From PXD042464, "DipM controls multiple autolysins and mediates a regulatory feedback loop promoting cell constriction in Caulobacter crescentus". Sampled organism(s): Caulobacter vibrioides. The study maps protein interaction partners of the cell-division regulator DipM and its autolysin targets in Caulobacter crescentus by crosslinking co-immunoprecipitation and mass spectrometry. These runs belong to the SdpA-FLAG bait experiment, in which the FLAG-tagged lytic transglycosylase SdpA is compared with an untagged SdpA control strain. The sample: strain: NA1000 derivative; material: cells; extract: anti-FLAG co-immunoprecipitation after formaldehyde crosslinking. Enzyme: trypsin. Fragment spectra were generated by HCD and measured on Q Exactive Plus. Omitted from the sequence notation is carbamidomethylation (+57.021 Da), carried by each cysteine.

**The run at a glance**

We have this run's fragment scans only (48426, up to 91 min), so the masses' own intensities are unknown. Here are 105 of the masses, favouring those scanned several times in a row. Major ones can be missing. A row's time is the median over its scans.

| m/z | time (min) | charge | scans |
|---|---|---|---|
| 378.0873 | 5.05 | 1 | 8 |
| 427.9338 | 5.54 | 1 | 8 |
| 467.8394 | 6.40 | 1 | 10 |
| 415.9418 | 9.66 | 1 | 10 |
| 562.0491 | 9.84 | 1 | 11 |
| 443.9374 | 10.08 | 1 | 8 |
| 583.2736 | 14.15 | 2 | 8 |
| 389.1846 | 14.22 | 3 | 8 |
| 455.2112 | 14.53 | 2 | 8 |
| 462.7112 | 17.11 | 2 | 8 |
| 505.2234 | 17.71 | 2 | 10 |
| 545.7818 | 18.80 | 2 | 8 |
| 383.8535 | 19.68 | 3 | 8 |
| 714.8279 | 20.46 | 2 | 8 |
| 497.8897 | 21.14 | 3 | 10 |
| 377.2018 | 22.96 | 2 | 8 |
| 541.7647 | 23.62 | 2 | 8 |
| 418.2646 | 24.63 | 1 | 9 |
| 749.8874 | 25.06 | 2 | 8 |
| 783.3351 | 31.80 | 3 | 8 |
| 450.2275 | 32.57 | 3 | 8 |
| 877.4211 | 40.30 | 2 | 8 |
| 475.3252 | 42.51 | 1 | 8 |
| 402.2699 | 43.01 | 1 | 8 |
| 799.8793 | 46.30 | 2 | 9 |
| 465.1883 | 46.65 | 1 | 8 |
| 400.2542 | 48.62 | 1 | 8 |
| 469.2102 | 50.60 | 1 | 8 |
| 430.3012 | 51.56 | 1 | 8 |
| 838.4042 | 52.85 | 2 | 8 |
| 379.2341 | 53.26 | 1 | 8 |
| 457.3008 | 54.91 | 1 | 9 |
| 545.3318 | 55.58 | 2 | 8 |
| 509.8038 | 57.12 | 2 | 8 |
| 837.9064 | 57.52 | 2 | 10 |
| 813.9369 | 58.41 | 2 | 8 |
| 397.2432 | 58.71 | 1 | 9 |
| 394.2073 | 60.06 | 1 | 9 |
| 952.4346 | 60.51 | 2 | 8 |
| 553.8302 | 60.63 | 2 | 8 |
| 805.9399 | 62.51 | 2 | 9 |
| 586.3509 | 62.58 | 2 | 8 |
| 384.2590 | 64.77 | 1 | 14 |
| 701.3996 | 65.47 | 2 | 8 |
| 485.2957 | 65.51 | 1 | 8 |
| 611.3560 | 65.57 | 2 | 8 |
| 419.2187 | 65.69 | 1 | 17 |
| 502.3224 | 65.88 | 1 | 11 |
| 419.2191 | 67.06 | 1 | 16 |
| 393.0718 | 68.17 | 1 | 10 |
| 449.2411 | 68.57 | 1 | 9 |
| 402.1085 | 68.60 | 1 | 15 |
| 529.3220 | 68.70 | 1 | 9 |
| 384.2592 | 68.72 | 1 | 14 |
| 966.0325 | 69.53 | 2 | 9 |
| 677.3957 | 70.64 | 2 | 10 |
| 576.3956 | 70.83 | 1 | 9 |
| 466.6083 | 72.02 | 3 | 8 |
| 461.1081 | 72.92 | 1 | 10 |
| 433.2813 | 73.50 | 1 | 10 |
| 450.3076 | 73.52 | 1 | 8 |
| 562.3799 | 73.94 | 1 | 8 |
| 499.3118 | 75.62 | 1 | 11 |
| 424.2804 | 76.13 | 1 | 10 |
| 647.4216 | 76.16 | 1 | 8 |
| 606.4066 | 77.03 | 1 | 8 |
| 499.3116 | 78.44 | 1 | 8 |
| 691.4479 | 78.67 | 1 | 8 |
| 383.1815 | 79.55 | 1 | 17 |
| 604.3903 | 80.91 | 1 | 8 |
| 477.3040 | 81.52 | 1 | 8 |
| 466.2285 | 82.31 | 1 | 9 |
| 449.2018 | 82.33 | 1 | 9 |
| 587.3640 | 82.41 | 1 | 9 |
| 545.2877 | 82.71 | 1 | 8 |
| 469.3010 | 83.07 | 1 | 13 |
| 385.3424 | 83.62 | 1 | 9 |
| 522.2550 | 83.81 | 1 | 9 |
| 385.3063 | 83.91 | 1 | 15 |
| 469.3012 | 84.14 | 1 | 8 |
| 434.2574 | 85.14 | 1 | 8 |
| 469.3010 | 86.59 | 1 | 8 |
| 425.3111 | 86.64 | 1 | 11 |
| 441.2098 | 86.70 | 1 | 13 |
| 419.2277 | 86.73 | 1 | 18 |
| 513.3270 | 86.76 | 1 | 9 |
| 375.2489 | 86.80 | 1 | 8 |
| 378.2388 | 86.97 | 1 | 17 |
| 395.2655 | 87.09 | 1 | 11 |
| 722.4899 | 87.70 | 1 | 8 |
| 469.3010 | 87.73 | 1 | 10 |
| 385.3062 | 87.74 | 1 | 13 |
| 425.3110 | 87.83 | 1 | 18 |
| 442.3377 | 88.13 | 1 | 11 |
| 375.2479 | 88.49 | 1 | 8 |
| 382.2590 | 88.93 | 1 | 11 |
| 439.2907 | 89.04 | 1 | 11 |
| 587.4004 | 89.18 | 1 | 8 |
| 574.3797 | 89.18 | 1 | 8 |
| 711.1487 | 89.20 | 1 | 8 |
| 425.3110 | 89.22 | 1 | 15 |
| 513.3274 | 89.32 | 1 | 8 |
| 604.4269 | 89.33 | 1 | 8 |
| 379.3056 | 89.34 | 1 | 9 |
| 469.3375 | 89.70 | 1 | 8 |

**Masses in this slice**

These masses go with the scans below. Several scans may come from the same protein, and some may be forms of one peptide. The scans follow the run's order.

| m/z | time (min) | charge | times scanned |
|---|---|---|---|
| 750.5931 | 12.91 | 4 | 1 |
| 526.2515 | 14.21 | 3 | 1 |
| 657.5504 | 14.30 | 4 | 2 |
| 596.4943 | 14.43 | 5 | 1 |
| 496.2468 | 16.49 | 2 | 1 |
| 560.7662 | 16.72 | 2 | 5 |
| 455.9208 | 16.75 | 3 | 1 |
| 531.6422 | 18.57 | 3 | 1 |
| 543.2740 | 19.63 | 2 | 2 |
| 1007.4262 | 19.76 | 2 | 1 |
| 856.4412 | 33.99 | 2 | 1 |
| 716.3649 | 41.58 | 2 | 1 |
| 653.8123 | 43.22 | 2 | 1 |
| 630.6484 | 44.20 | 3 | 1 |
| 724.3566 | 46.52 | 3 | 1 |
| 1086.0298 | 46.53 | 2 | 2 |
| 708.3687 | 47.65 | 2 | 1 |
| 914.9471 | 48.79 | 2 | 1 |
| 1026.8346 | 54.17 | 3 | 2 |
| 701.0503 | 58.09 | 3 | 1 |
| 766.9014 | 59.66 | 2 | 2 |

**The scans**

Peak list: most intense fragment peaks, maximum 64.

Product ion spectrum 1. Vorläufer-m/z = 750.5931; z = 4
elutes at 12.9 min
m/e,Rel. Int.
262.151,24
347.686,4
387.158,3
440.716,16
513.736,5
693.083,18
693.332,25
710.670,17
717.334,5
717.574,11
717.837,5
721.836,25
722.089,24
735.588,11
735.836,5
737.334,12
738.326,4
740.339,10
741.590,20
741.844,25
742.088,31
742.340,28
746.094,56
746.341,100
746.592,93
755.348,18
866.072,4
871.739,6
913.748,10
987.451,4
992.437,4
Fragment ions: 262.151 -> y2, 347.686 -> y5^2, 440.716 -> y7^2, 987.451 -> y18^2, 710.670 -> y19^3, 871.739 -> y23^3, 693.083 -> y24^4, 721.836 -> y25^4, 387.158 -> b3, 755.348 -> b6, 513.736 -> b8^2, 992.437 -> y8-17, 737.334 -> b6-18, 738.326 -> b6-17, 717.334 -> b13-18^2, 746.094 -> precursor-18^4, 746.341 -> precursor-17^4, 693.332 -> y24^4+i, 717.837 -> b13-18^2+i, 722.089 -> y25^4+i, 746.592 -> precursor-17^4+i
Call: DDRPRDDRPAAEGEQPQGEGEFRESR
Match confidence: highly likely, 90%
Also possible: none
Source protein: DUF4167 domain-containing protein (CCNA_00920, A0A0H3C6N5)

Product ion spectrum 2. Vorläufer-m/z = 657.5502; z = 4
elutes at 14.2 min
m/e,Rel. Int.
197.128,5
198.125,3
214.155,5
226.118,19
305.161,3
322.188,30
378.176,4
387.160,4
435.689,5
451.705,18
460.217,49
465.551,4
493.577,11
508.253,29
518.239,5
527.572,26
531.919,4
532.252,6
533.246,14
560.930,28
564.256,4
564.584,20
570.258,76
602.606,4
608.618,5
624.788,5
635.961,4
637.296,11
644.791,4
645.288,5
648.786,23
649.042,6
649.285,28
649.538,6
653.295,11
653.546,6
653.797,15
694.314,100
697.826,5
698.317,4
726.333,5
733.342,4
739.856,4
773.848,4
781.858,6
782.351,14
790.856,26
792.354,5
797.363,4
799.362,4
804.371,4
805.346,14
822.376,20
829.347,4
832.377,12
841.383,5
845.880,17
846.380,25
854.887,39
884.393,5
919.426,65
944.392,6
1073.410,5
Fragment ions: 322.188 -> y2, 226.118 -> y3^2, 508.253 -> y4, 637.296 -> y5, 694.314 -> y6, 822.376 -> y7, 919.426 -> y8, 460.217 -> y8^2, 387.160 -> b3, 378.176 -> b6^2, 435.689 -> b7^2, 697.826 -> b12^2, 465.551 -> b12^3, 726.333 -> b13^2, 790.856 -> b14^2, 527.572 -> b14^3, 854.887 -> b15^2, 570.258 -> b15^3, 602.606 -> b16^3, 305.161 -> y2-17, 804.371 -> y7-18, 805.346 -> y7-17, 451.705 -> y8-17^2, 792.354 -> y15-18^2, 624.788 -> b11-17^2, 781.858 -> b14-18^2, 782.351 -> b14-17^2, 845.880 -> b15-18^2, 846.380 -> b15-17^2, 653.295 -> precursor-17^4, 653.546 -> precursor-17^4+i, 653.797 -> precursor-17^4+2i
Call: DDRPRDDRPAAEGEQPQGEGEFR
Match confidence: almost certain, 99%
Also possible: none
Source protein: DUF4167 domain-containing protein (CCNA_00920, A0A0H3C6N5)

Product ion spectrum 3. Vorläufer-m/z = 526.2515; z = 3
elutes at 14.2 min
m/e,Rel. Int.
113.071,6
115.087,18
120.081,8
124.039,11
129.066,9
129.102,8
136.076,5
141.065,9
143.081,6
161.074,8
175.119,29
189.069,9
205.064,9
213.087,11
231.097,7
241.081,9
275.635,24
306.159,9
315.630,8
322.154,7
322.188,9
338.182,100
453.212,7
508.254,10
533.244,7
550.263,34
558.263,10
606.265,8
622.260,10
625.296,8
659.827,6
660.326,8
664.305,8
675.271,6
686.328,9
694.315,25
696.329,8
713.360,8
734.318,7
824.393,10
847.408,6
Fragment ions: 175.119 -> y1, 338.182 -> y2, 453.212 -> y3, 550.263 -> y4, 275.635 -> y4^2, 664.305 -> y5, 659.827 -> y11^2, 322.154 -> b5^2, 241.081 -> b2-18, 625.296 -> b5-18, 696.329 -> b6-18, 824.393 -> b7-18, 231.097 -> a2, 213.087 -> PD internal, 136.076 -> immonium Y, 660.326 -> y11^2+i
Call: EELDRAQANPDYR
Match confidence: almost certain, 99%
Also possible: none
Source protein: Conserved hypothetical cytosolic protein (CCNA_03401, A0A0H3CET9)

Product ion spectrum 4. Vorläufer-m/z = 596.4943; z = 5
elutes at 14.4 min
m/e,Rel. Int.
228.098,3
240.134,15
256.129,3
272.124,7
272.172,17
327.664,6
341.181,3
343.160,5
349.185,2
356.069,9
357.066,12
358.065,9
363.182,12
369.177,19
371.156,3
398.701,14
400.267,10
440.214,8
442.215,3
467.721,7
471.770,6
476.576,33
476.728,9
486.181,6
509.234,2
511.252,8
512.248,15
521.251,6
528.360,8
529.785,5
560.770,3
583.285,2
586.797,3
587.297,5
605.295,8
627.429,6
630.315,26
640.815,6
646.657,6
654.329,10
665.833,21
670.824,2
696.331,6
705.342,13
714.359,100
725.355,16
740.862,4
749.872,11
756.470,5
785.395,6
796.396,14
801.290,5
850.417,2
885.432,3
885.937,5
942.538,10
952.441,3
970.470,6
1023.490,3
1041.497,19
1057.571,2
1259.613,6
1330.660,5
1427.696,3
Fragment ions: 272.172 -> y2, 400.267 -> y3, 528.360 -> y4, 627.429 -> y5, 756.470 -> y6, 942.538 -> y8, 471.770 -> y8^2, 1057.571 -> y9, 586.797 -> y10^2, 1259.613 -> y11, 630.315 -> y11^2, 1330.660 -> y12, 665.833 -> y12^2, 1427.696 -> y13, 714.359 -> y13^2, 476.576 -> y13^3, 749.872 -> y14^2, 785.395 -> y15^2, 885.432 -> y17^2, 646.657 -> y19^3, 654.329 -> b6, 327.664 -> b6^2, 725.355 -> b7, 363.182 -> b7^2, 796.396 -> b8, 398.701 -> b8^2, 442.215 -> b9^2, 970.470 -> b10, 1041.497 -> b11, 521.251 -> b11^2, 605.295 -> b13^2, 640.815 -> b14^2, 705.342 -> b15^2, 740.862 -> b16^2, 952.441 -> b10-18, 476.728 -> b10-18^2, 1023.490 -> b11-18, 512.248 -> b11-18^2, 560.770 -> b12-18^2, 696.331 -> b15-18^2, 240.134 -> APA internal, 256.129 -> SAP internal, 272.124 -> EAA internal, 343.160 -> SSAP internal, 369.177 -> APEA internal, 371.156 -> PASD internal, 440.214 -> PAAEA internal, 486.181 -> PASDD internal, 511.252 -> PAAEAA internal, 885.937 -> y17^2+i
Call: AERAPEAASSAPAAEAAPASDDGEEVKKPR
Match confidence: almost certain, 99%
Also possible: none
Source protein: DUF4167 domain-containing protein (CCNA_00920, A0A0H3C6N5)

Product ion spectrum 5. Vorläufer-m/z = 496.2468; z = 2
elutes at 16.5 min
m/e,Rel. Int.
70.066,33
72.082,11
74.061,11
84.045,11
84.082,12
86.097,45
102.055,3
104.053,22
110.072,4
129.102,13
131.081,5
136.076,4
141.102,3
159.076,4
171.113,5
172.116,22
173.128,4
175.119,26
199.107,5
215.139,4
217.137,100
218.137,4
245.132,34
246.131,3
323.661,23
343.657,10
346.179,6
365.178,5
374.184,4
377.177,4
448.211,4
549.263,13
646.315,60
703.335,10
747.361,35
Fragment ions: 175.119 -> y1, 377.177 -> y3, 448.211 -> y4, 549.263 -> y5, 646.315 -> y6, 323.661 -> y6^2, 747.361 -> y7, 374.184 -> y7^2, 245.132 -> b2, 346.179 -> b3, 365.178 -> y7-18^2, 217.137 -> a2, 131.081 -> AS-28 internal, 159.076 -> AS internal, 171.113 -> TP-28 internal, 199.107 -> TP internal, 215.139 -> IT internal, 70.066 -> immonium P, 74.061 -> immonium T, 86.097 -> immonium L/I, 104.053 -> immonium M
Call: MITPTASDR
Match confidence: almost certain, 99%
Also possible: none
Source protein: Putative acyl-CoA synthetase CCNA_01223 (CCNA_01223, A0A0H3C605)

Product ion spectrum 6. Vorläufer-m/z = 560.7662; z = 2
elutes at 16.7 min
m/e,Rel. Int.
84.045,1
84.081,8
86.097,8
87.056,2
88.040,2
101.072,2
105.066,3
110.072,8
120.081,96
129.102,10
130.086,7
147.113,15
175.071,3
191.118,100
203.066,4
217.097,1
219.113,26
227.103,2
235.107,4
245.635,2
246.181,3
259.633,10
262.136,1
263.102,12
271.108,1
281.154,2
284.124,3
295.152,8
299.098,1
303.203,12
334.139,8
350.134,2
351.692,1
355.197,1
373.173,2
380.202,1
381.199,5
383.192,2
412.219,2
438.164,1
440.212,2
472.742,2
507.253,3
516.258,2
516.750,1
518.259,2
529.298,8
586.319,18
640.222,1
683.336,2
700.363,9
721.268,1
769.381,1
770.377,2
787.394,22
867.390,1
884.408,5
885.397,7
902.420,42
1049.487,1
Fragment ions: 147.113 -> y1, 246.181 -> y2, 303.203 -> y3, 529.298 -> y5, 586.319 -> y6, 700.363 -> y7, 787.394 -> y8, 902.420 -> y9, 1049.487 -> y10, 219.113 -> b2, 334.139 -> b3, 129.102 -> y1-18, 130.086 -> y1-17, 683.336 -> y7-17, 769.381 -> y8-18, 884.408 -> y9-18, 885.397 -> y9-17, 191.118 -> a2, 175.071 -> DS-28 internal, 203.066 -> DS internal, 227.103 -> PE internal, 235.107 -> FD-28 internal, 263.102 -> FD internal, 284.124 -> GPE internal, 350.134 -> FDS internal, 383.192 -> PEGV internal, 84.045 -> immonium E-18, 84.081 -> immonium K-17, 87.056 -> immonium N, 88.040 -> immonium D, 120.081 -> immonium F
Call: AFDSNGPEGVK
Match confidence: almost certain, 99%
Also possible: none
Source protein: DUF4167 domain-containing protein (CCNA_00920, A0A0H3C6N5)

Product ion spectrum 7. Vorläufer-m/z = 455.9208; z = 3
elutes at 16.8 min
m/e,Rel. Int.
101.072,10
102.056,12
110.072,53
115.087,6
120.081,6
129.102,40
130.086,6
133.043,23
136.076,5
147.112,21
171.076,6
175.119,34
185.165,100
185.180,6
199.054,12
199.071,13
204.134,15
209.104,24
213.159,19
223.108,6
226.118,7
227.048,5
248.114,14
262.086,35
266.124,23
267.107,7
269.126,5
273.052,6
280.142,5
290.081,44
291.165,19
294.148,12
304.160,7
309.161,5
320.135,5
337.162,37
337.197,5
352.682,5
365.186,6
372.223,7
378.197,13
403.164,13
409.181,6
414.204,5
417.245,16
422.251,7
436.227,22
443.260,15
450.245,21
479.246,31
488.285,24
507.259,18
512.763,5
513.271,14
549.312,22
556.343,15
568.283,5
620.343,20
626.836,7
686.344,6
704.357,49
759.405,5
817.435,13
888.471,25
Fragment ions: 147.112 -> y1, 204.134 -> y2, 291.165 -> y3, 378.197 -> y4, 479.246 -> y5, 304.160 -> y6^2, 704.357 -> y7, 352.682 -> y7^2, 817.435 -> y8, 888.471 -> y9, 513.271 -> y10^2, 626.836 -> y13^2, 213.159 -> b2, 549.312 -> b6, 129.102 -> y1-18, 130.086 -> y1-17, 686.344 -> y7-18, 436.227 -> y9-17^2, 185.165 -> a2, 450.245 -> precursor-17^3, 209.104 -> AH internal, 226.118 -> PQ internal, 266.124 -> GAH internal, 280.142 -> AHA internal, 337.162 -> GAHA internal, 101.072 -> immonium Q, 110.072 -> immonium H
Call: LVGAHALPQTSSGK
Match confidence: almost certain, 99%
Also possible: none
Source protein: Putative acyl-CoA synthetase CCNA_01223 (CCNA_01223, A0A0H3C605)
Likely interfering peptide: CELAAAM[Oxidation]K [z=2] - 290.081 -> b2, 294.148 -> y2, 365.186 -> y3, 403.164 -> b3, 507.259 -> y5, 620.343 -> y6

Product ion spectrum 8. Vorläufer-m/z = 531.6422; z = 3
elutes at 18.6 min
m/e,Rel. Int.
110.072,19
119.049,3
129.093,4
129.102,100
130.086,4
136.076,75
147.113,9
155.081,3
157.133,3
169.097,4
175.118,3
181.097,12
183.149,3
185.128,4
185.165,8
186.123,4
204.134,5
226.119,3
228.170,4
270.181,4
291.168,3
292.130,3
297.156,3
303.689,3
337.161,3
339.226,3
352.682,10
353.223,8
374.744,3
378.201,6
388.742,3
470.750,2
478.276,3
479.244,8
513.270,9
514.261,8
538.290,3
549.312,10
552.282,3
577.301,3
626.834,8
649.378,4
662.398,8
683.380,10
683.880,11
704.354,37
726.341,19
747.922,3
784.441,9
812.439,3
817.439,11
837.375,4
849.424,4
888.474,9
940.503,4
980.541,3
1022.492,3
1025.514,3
Relative to scan 7, the neutral mass is about 227.16 Da heavier. The peaks in common include that scan's y4, y5, y7, y7^2, y8, y9, y10^2 and y13^2.
Fragment ions: 147.113 -> y1, 204.134 -> y2, 291.168 -> y3, 378.201 -> y4, 479.244 -> y5, 704.354 -> y7, 352.682 -> y7^2, 817.439 -> y8, 888.474 -> y9, 513.270 -> y10^2, 577.301 -> y12^2, 626.834 -> y13^2, 683.380 -> y14^2, 228.170 -> b2, 353.223 -> b7^2, 388.742 -> b8^2, 129.102 -> y1-18, 130.086 -> y1-17, 186.123 -> y2-18, 270.181 -> LVG internal, 337.161 -> GAHA internal, 110.072 -> immonium H, 683.880 -> y14^2+i
Call: VKLVGAHALPQTSSGK
Match confidence: almost certain, 99%
Also possible: none
Source protein: Putative acyl-CoA synthetase CCNA_01223 (CCNA_01223, A0A0H3C605)
Likely interfering peptide: YQGIRPAPGYPAQPDHTEK [z=4] - 292.130 -> b2, 514.261 -> y4, 726.341 -> y6, 940.503 -> b9, 1022.492 -> y9

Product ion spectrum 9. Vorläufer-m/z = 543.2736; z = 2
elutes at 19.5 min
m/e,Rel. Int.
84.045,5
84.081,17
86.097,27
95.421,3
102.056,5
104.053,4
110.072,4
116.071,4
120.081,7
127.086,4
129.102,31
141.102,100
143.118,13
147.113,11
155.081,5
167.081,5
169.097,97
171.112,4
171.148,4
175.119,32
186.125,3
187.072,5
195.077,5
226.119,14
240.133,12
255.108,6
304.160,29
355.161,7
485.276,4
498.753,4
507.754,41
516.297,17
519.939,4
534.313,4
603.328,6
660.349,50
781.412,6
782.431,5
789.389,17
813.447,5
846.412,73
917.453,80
Fragment ions: 175.119 -> y1, 516.297 -> y4, 603.328 -> y5, 660.349 -> y6, 789.389 -> y7, 846.412 -> y8, 917.453 -> y9, 507.754 -> y10^2, 169.097 -> b2, 240.133 -> b3, 498.753 -> y10-18^2, 141.102 -> a2, 187.072 -> GE internal, 226.119 -> PAG internal, 355.161 -> PAGE internal, 84.045 -> immonium E-18, 86.097 -> immonium L/I, 102.056 -> immonium E, 104.053 -> immonium M
Call: APAGEGSPMLR
Match confidence: almost certain, 99%
Also possible: none
Source protein: DUF4167 domain-containing protein (CCNA_00920, A0A0H3C6N5)

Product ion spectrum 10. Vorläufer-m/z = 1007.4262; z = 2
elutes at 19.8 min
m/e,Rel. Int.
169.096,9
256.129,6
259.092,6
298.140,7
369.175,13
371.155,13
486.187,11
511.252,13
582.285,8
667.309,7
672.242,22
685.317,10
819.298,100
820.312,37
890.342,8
Fragment ions: 819.298 -> y8, 890.342 -> y9, 169.096 -> b2, 298.140 -> b3, 369.175 -> b4, 685.317 -> b8, 259.092 -> y2-18, 667.309 -> b8-18, 256.129 -> SAP internal, 371.155 -> PASD internal, 511.252 -> PAAEAA internal
Call: APEAASSAPAAEAAPASDDGEE
Match confidence: highly likely, 90%
Also possible: none
Source protein: DUF4167 domain-containing protein (CCNA_00920, A0A0H3C6N5)

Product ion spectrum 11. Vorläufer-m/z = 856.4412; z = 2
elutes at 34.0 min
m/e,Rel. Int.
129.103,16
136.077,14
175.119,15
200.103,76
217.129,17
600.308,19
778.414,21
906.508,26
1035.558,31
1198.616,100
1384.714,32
Fragment ions: 175.119 -> y1, 778.414 -> y6, 906.508 -> y7, 1035.558 -> y8, 1198.616 -> y9, 1384.714 -> y11, 200.103 -> b3, 136.077 -> immonium Y
Call: GAAQSVYEKYQQLAR
Match confidence: almost certain, 99%
Also possible: none
Source protein: DUF4167 domain-containing protein (CCNA_00920, A0A0H3C6N5)

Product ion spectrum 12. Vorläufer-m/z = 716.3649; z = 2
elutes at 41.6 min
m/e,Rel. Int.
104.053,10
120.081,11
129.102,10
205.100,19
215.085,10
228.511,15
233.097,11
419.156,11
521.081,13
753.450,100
Fragment ions: 753.450 -> y7, 233.097 -> b2, 419.156 -> b4, 129.102 -> y1-18, 215.085 -> b2-18, 205.100 -> a2, 104.053 -> immonium M
Call: MTEGLM[Oxidation]PPEVLAK
Match confidence: highly likely, 90%
Also possible: none
Source protein: Short-chain alcohol dehydrogenase (CCNA_02178, A0A0H3C9R0)

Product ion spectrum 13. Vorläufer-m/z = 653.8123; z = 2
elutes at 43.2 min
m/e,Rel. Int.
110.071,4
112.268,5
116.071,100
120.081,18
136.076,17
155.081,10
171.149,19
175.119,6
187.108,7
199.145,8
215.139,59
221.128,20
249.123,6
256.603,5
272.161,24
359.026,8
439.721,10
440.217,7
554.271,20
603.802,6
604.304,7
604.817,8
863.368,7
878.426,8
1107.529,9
Fragment ions: 116.071 -> y1, 187.108 -> y2, 249.123 -> b2, 863.368 -> b7, 221.128 -> a2, 120.081 -> immonium F
Call: TFEEVQELSGAP
Match confidence: highly likely, 90%
Also possible: none
Source protein: Alcohol dehydrogenase (CCNA_03181, A0A0H3CCH1)

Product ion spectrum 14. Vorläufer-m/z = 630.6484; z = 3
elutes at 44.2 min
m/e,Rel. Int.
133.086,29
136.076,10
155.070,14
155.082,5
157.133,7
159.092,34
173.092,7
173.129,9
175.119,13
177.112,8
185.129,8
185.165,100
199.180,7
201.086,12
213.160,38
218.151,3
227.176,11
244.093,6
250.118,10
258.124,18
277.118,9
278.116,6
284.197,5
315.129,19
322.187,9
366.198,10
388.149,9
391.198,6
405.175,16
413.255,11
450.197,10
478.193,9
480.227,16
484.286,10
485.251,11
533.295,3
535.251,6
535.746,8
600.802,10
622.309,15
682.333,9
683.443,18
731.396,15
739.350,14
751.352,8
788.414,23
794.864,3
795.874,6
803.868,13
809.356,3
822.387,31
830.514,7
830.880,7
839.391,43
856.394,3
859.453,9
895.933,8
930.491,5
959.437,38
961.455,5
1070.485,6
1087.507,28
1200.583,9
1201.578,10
Fragment ions: 175.119 -> y1, 322.187 -> y2, 485.251 -> y3, 622.309 -> y4, 751.352 -> y5, 822.387 -> y6, 959.437 -> y7, 480.227 -> y7^2, 1087.507 -> y8, 1200.583 -> y9, 600.802 -> y9^2, 682.333 -> y10^2, 739.350 -> y11^2, 803.868 -> y12^2, 839.391 -> y13^2, 895.933 -> y14^2, 213.160 -> b2, 284.197 -> b3, 1070.485 -> y8-17, 535.251 -> y8-18^2, 535.746 -> y8-17^2, 794.864 -> y12-18^2, 830.880 -> y13-17^2, 185.165 -> a2, 157.133 -> LA-28 internal, 173.092 -> AE-28 internal, 185.129 -> LA internal, 201.086 -> AE internal, 244.093 -> EN internal, 250.118 -> NY-28 internal, 278.116 -> NY internal, 315.129 -> AEN internal, 391.198 -> NYL internal, 478.193 -> AENY internal, 136.076 -> immonium Y, 1201.578 -> y9+i
Call: VLAENYLQHAEHYFR
Match confidence: almost certain, 99%
Also possible: none
Source protein: DUF4167 domain-containing protein (CCNA_00920, A0A0H3C6N5)
Likely interfering peptide: KQLLTVFEAAGPTSEVAK [z=3] - 218.151 -> y2, 533.295 -> y5, 683.443 -> b6, 731.396 -> y7, 788.414 -> y8, 830.514 -> b7, 859.453 -> y9, 930.491 -> y10

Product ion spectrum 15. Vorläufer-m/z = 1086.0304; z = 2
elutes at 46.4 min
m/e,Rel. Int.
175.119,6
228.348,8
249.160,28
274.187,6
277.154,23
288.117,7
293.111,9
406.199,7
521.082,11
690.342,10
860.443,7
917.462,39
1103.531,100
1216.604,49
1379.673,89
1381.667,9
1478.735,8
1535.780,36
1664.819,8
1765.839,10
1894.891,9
Fragment ions: 175.119 -> y1, 274.187 -> y2, 690.342 -> y6, 860.443 -> y8, 917.462 -> y9, 1103.531 -> y11, 1216.604 -> y12, 1379.673 -> y13, 1478.735 -> y14, 1535.780 -> y15, 1664.819 -> y16, 1765.839 -> y17, 1894.891 -> y18, 277.154 -> b2, 406.199 -> b3, 249.160 -> a2, 288.117 -> TEG internal, 293.111 -> YE internal
Call: IYETEGVYLGEGGLSAEEVR
Match confidence: almost certain, 99%
Also possible: none
Source protein: Short-chain alcohol dehydrogenase (CCNA_02178, A0A0H3C9R0)

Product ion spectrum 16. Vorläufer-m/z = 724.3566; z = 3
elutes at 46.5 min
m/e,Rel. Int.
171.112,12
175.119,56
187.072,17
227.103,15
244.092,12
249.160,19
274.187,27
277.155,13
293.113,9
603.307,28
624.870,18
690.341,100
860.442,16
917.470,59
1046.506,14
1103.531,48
The same neutral mass as scan 15, at another charge and at about the same time. The peaks in common include scan 15's b2, y1, y2, y6, y8, y9 and y11.
Fragment ions: 175.119 -> y1, 274.187 -> y2, 603.307 -> y5, 690.341 -> y6, 860.442 -> y8, 917.470 -> y9, 1046.506 -> y10, 1103.531 -> y11, 277.155 -> b2, 249.160 -> a2, 171.112 -> LG internal, 187.072 -> EG internal, 244.092 -> GEG internal, 293.113 -> YE internal
Call: IYETEGVYLGEGGLSAEEVR
Match confidence: highly likely, 90%
Also possible: none
Source protein: Short-chain alcohol dehydrogenase (CCNA_02178, A0A0H3C9R0)

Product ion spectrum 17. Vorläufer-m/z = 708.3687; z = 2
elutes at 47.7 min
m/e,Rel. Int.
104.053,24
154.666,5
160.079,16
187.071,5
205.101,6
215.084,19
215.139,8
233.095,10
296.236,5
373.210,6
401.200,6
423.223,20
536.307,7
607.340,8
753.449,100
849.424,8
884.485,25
Fragment ions: 753.449 -> y7, 884.485 -> y8, 233.095 -> b2, 215.084 -> b2-18, 205.101 -> a2, 187.071 -> EG internal, 401.200 -> TEGL internal, 423.223 -> PPEV internal, 536.307 -> PPEVL internal, 104.053 -> immonium M
Call: MTEGLMPPEVLAK
Match confidence: highly likely, 90%
Also possible: none
Source protein: Short-chain alcohol dehydrogenase (CCNA_02178, A0A0H3C9R0)

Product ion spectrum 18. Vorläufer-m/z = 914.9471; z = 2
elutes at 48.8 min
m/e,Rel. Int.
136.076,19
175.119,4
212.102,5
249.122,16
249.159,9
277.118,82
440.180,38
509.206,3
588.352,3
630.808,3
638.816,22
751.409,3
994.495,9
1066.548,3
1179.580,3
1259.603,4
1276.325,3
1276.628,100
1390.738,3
Fragment ions: 175.119 -> y1, 588.352 -> y5, 751.409 -> y6, 994.495 -> y8, 1179.580 -> y10, 1276.628 -> y11, 638.816 -> y11^2, 277.118 -> b2, 440.180 -> b3, 1259.603 -> y11-17, 249.122 -> a2, 212.102 -> PN internal, 136.076 -> immonium Y
Call: FEYLPNANEYNSIVR
Match confidence: almost certain, 99%
Also possible: none
Source protein: GT1-family glycosyltransferase (CCNA_00469, A0A0H3C3T2)

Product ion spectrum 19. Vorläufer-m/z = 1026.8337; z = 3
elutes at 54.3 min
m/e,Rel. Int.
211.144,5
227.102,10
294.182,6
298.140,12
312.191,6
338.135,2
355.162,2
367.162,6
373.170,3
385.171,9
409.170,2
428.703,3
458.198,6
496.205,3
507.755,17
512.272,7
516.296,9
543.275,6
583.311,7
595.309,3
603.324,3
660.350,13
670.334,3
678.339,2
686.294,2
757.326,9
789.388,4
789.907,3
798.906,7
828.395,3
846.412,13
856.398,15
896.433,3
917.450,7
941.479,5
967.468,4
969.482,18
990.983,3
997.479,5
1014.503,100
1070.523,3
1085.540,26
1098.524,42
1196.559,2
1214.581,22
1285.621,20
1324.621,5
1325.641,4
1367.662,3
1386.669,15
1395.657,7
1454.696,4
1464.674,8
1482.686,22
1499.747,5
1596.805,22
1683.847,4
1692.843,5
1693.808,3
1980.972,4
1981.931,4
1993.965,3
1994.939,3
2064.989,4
Against scan 9, this peptide measures about 1992.95 Da heavier. The peaks in common include that scan's y4, y5, y6, y7, y8, y9 and y10^2.
Fragment ions: 516.296 -> y4, 603.324 -> y5, 660.350 -> y6, 789.388 -> y7, 846.412 -> y8, 917.450 -> y9, 1014.503 -> y10, 507.755 -> y10^2, 1085.540 -> y11, 543.275 -> y11^2, 1214.581 -> y12, 1285.621 -> y13, 1386.669 -> y14, 1499.747 -> y15, 1596.805 -> y16, 798.906 -> y16^2, 1683.847 -> y17, 1980.972 -> y20, 990.983 -> y20^2, 458.198 -> b4, 686.294 -> b6, 757.326 -> b7, 856.398 -> b8, 428.703 -> b8^2, 969.482 -> b9, 1098.524 -> b10, 1324.621 -> b12, 1395.657 -> b13, 1482.686 -> b14, 1993.965 -> b19, 997.479 -> b19^2, 2064.989 -> b20, 828.395 -> y8-18, 789.907 -> y16-18^2, 1464.674 -> b14-18, 1070.523 -> a10, 1367.662 -> a13, 1454.696 -> a14, 211.144 -> PL internal, 227.102 -> EP internal, 294.182 -> PLT-18 internal, 298.140 -> PEA internal, 312.191 -> PLT internal, 355.162 -> PAGE internal, 373.170 -> TAEA internal, 385.171 -> PEAS internal, 512.272 -> PLTAE internal, 583.311 -> PLTAEA internal, 595.309 -> PEASPL internal
Call: GERDPMAVIEPEASPLTAEAPAGEGSPMLR
Match confidence: almost certain, 99%
Also possible: none
Source protein: DUF4167 domain-containing protein (CCNA_00920, A0A0H3C6N5)

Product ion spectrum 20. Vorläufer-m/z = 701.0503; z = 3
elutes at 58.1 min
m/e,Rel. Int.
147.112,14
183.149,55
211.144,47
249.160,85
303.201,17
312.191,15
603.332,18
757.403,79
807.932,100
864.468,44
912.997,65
Fragment ions: 147.112 -> y1, 303.201 -> y3, 757.403 -> y14^2, 807.932 -> y15^2, 864.468 -> y16^2, 912.997 -> y17^2, 249.160 -> a2, 183.149 -> LP-28 internal, 211.144 -> LP internal, 312.191 -> PLT internal
Call: YLPLTPEDRVEMLGAIGVK
Match confidence: highly likely, 90%
Also possible: none
Source protein: Probable glycine dehydrogenase (decarboxylating) subunit 1 (gcvPA, B8H4V4)

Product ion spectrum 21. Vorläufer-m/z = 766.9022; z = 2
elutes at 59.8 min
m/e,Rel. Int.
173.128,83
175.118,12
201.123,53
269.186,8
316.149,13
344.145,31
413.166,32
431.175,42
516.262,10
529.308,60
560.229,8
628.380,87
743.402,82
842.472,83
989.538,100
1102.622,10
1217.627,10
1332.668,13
Fragment ions: 175.118 -> y1, 529.308 -> y5, 628.380 -> y6, 743.402 -> y7, 842.472 -> y8, 989.538 -> y9, 1102.622 -> y10, 1332.668 -> y12, 201.123 -> b2, 316.149 -> b3, 431.175 -> b4, 413.166 -> b4-18, 173.128 -> a2, 344.145 -> IDD internal
Call: SIDDLFVDVPVSAR
Match confidence: almost certain, 99%
Also possible: none
Source protein: Probable glycine dehydrogenase (decarboxylating) subunit 1 (gcvPA, B8H4V4)

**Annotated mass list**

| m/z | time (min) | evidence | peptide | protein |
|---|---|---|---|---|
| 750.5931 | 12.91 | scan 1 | DDRPRDDRPAAEGEQPQGEGEFRESR | DUF4167 domain-containing protein (A0A0H3C6N5) |
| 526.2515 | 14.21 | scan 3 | EELDRAQANPDYR | Conserved hypothetical cytosolic protein (A0A0H3CET9) |
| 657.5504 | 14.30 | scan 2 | DDRPRDDRPAAEGEQPQGEGEFR | DUF4167 domain-containing protein (A0A0H3C6N5) |
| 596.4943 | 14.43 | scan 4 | AERAPEAASSAPAAEAAPASDDGEEVKKPR | DUF4167 domain-containing protein (A0A0H3C6N5) |
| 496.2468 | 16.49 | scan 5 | MITPTASDR | CCNA_01223 |
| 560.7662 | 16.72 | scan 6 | AFDSNGPEGVK | DUF4167 domain-containing protein (A0A0H3C6N5) |
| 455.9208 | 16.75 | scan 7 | LVGAHALPQTSSGK | CCNA_01223 |
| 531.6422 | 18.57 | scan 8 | VKLVGAHALPQTSSGK | CCNA_01223 |
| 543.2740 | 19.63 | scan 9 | APAGEGSPMLR | DUF4167 domain-containing protein (A0A0H3C6N5) |
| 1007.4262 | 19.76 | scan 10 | APEAASSAPAAEAAPASDDGEE | DUF4167 domain-containing protein (A0A0H3C6N5) |
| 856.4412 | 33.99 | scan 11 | GAAQSVYEKYQQLAR | DUF4167 domain-containing protein (A0A0H3C6N5) |
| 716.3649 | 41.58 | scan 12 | MTEGLM[Oxidation]PPEVLAK | Short-chain alcohol dehydrogenase (A0A0H3C9R0) |
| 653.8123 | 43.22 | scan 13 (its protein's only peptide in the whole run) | TFEEVQELSGAP | Alcohol dehydrogenase (A0A0H3CCH1) (rests on one peptide) |
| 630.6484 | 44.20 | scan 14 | VLAENYLQHAEHYFR | DUF4167 domain-containing protein (A0A0H3C6N5) |
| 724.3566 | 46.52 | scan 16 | IYETEGVYLGEGGLSAEEVR | Short-chain alcohol dehydrogenase (A0A0H3C9R0) |
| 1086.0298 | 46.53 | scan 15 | IYETEGVYLGEGGLSAEEVR | Short-chain alcohol dehydrogenase (A0A0H3C9R0) |
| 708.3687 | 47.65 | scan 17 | MTEGLMPPEVLAK | Short-chain alcohol dehydrogenase (A0A0H3C9R0) |
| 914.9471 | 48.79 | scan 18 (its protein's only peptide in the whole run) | FEYLPNANEYNSIVR | GT1-family glycosyltransferase (A0A0H3C3T2) (rests on one peptide) |
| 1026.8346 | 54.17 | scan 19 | GERDPMAVIEPEASPLTAEAPAGEGSPMLR | DUF4167 domain-containing protein (A0A0H3C6N5) |
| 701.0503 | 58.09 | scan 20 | YLPLTPEDRVEMLGAIGVK | gcvPA |
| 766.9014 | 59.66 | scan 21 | SIDDLFVDVPVSAR | gcvPA |

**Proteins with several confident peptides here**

- Scans 1, 2, 4, 6, 9, 10, 11, 14 and 19: 9 peptides of DUF4167 domain-containing protein (CCNA_00920, A0A0H3C6N5). These scans cover residues 31-41, 44-58, 67-81, 230-255, 272-301 and 318-347 of its 370 residues.
- Scans 5, 7 and 8: 3 peptides of Putative acyl-CoA synthetase CCNA_01223 (CCNA_01223, A0A0H3C605). These scans cover residues 6-14 and 540-555 of its 572 residues.
- Scans 12, 15, 16 and 17: 2 peptides of Short-chain alcohol dehydrogenase (CCNA_02178, A0A0H3C9R0). These scans cover residues 202-214 and 250-269 of its 301 residues.
- Scans 20 and 21: 2 peptides of Probable glycine dehydrogenase (decarboxylating) subunit 1 (gcvPA, B8H4V4). These scans cover residues 3-35 of its 448 residues.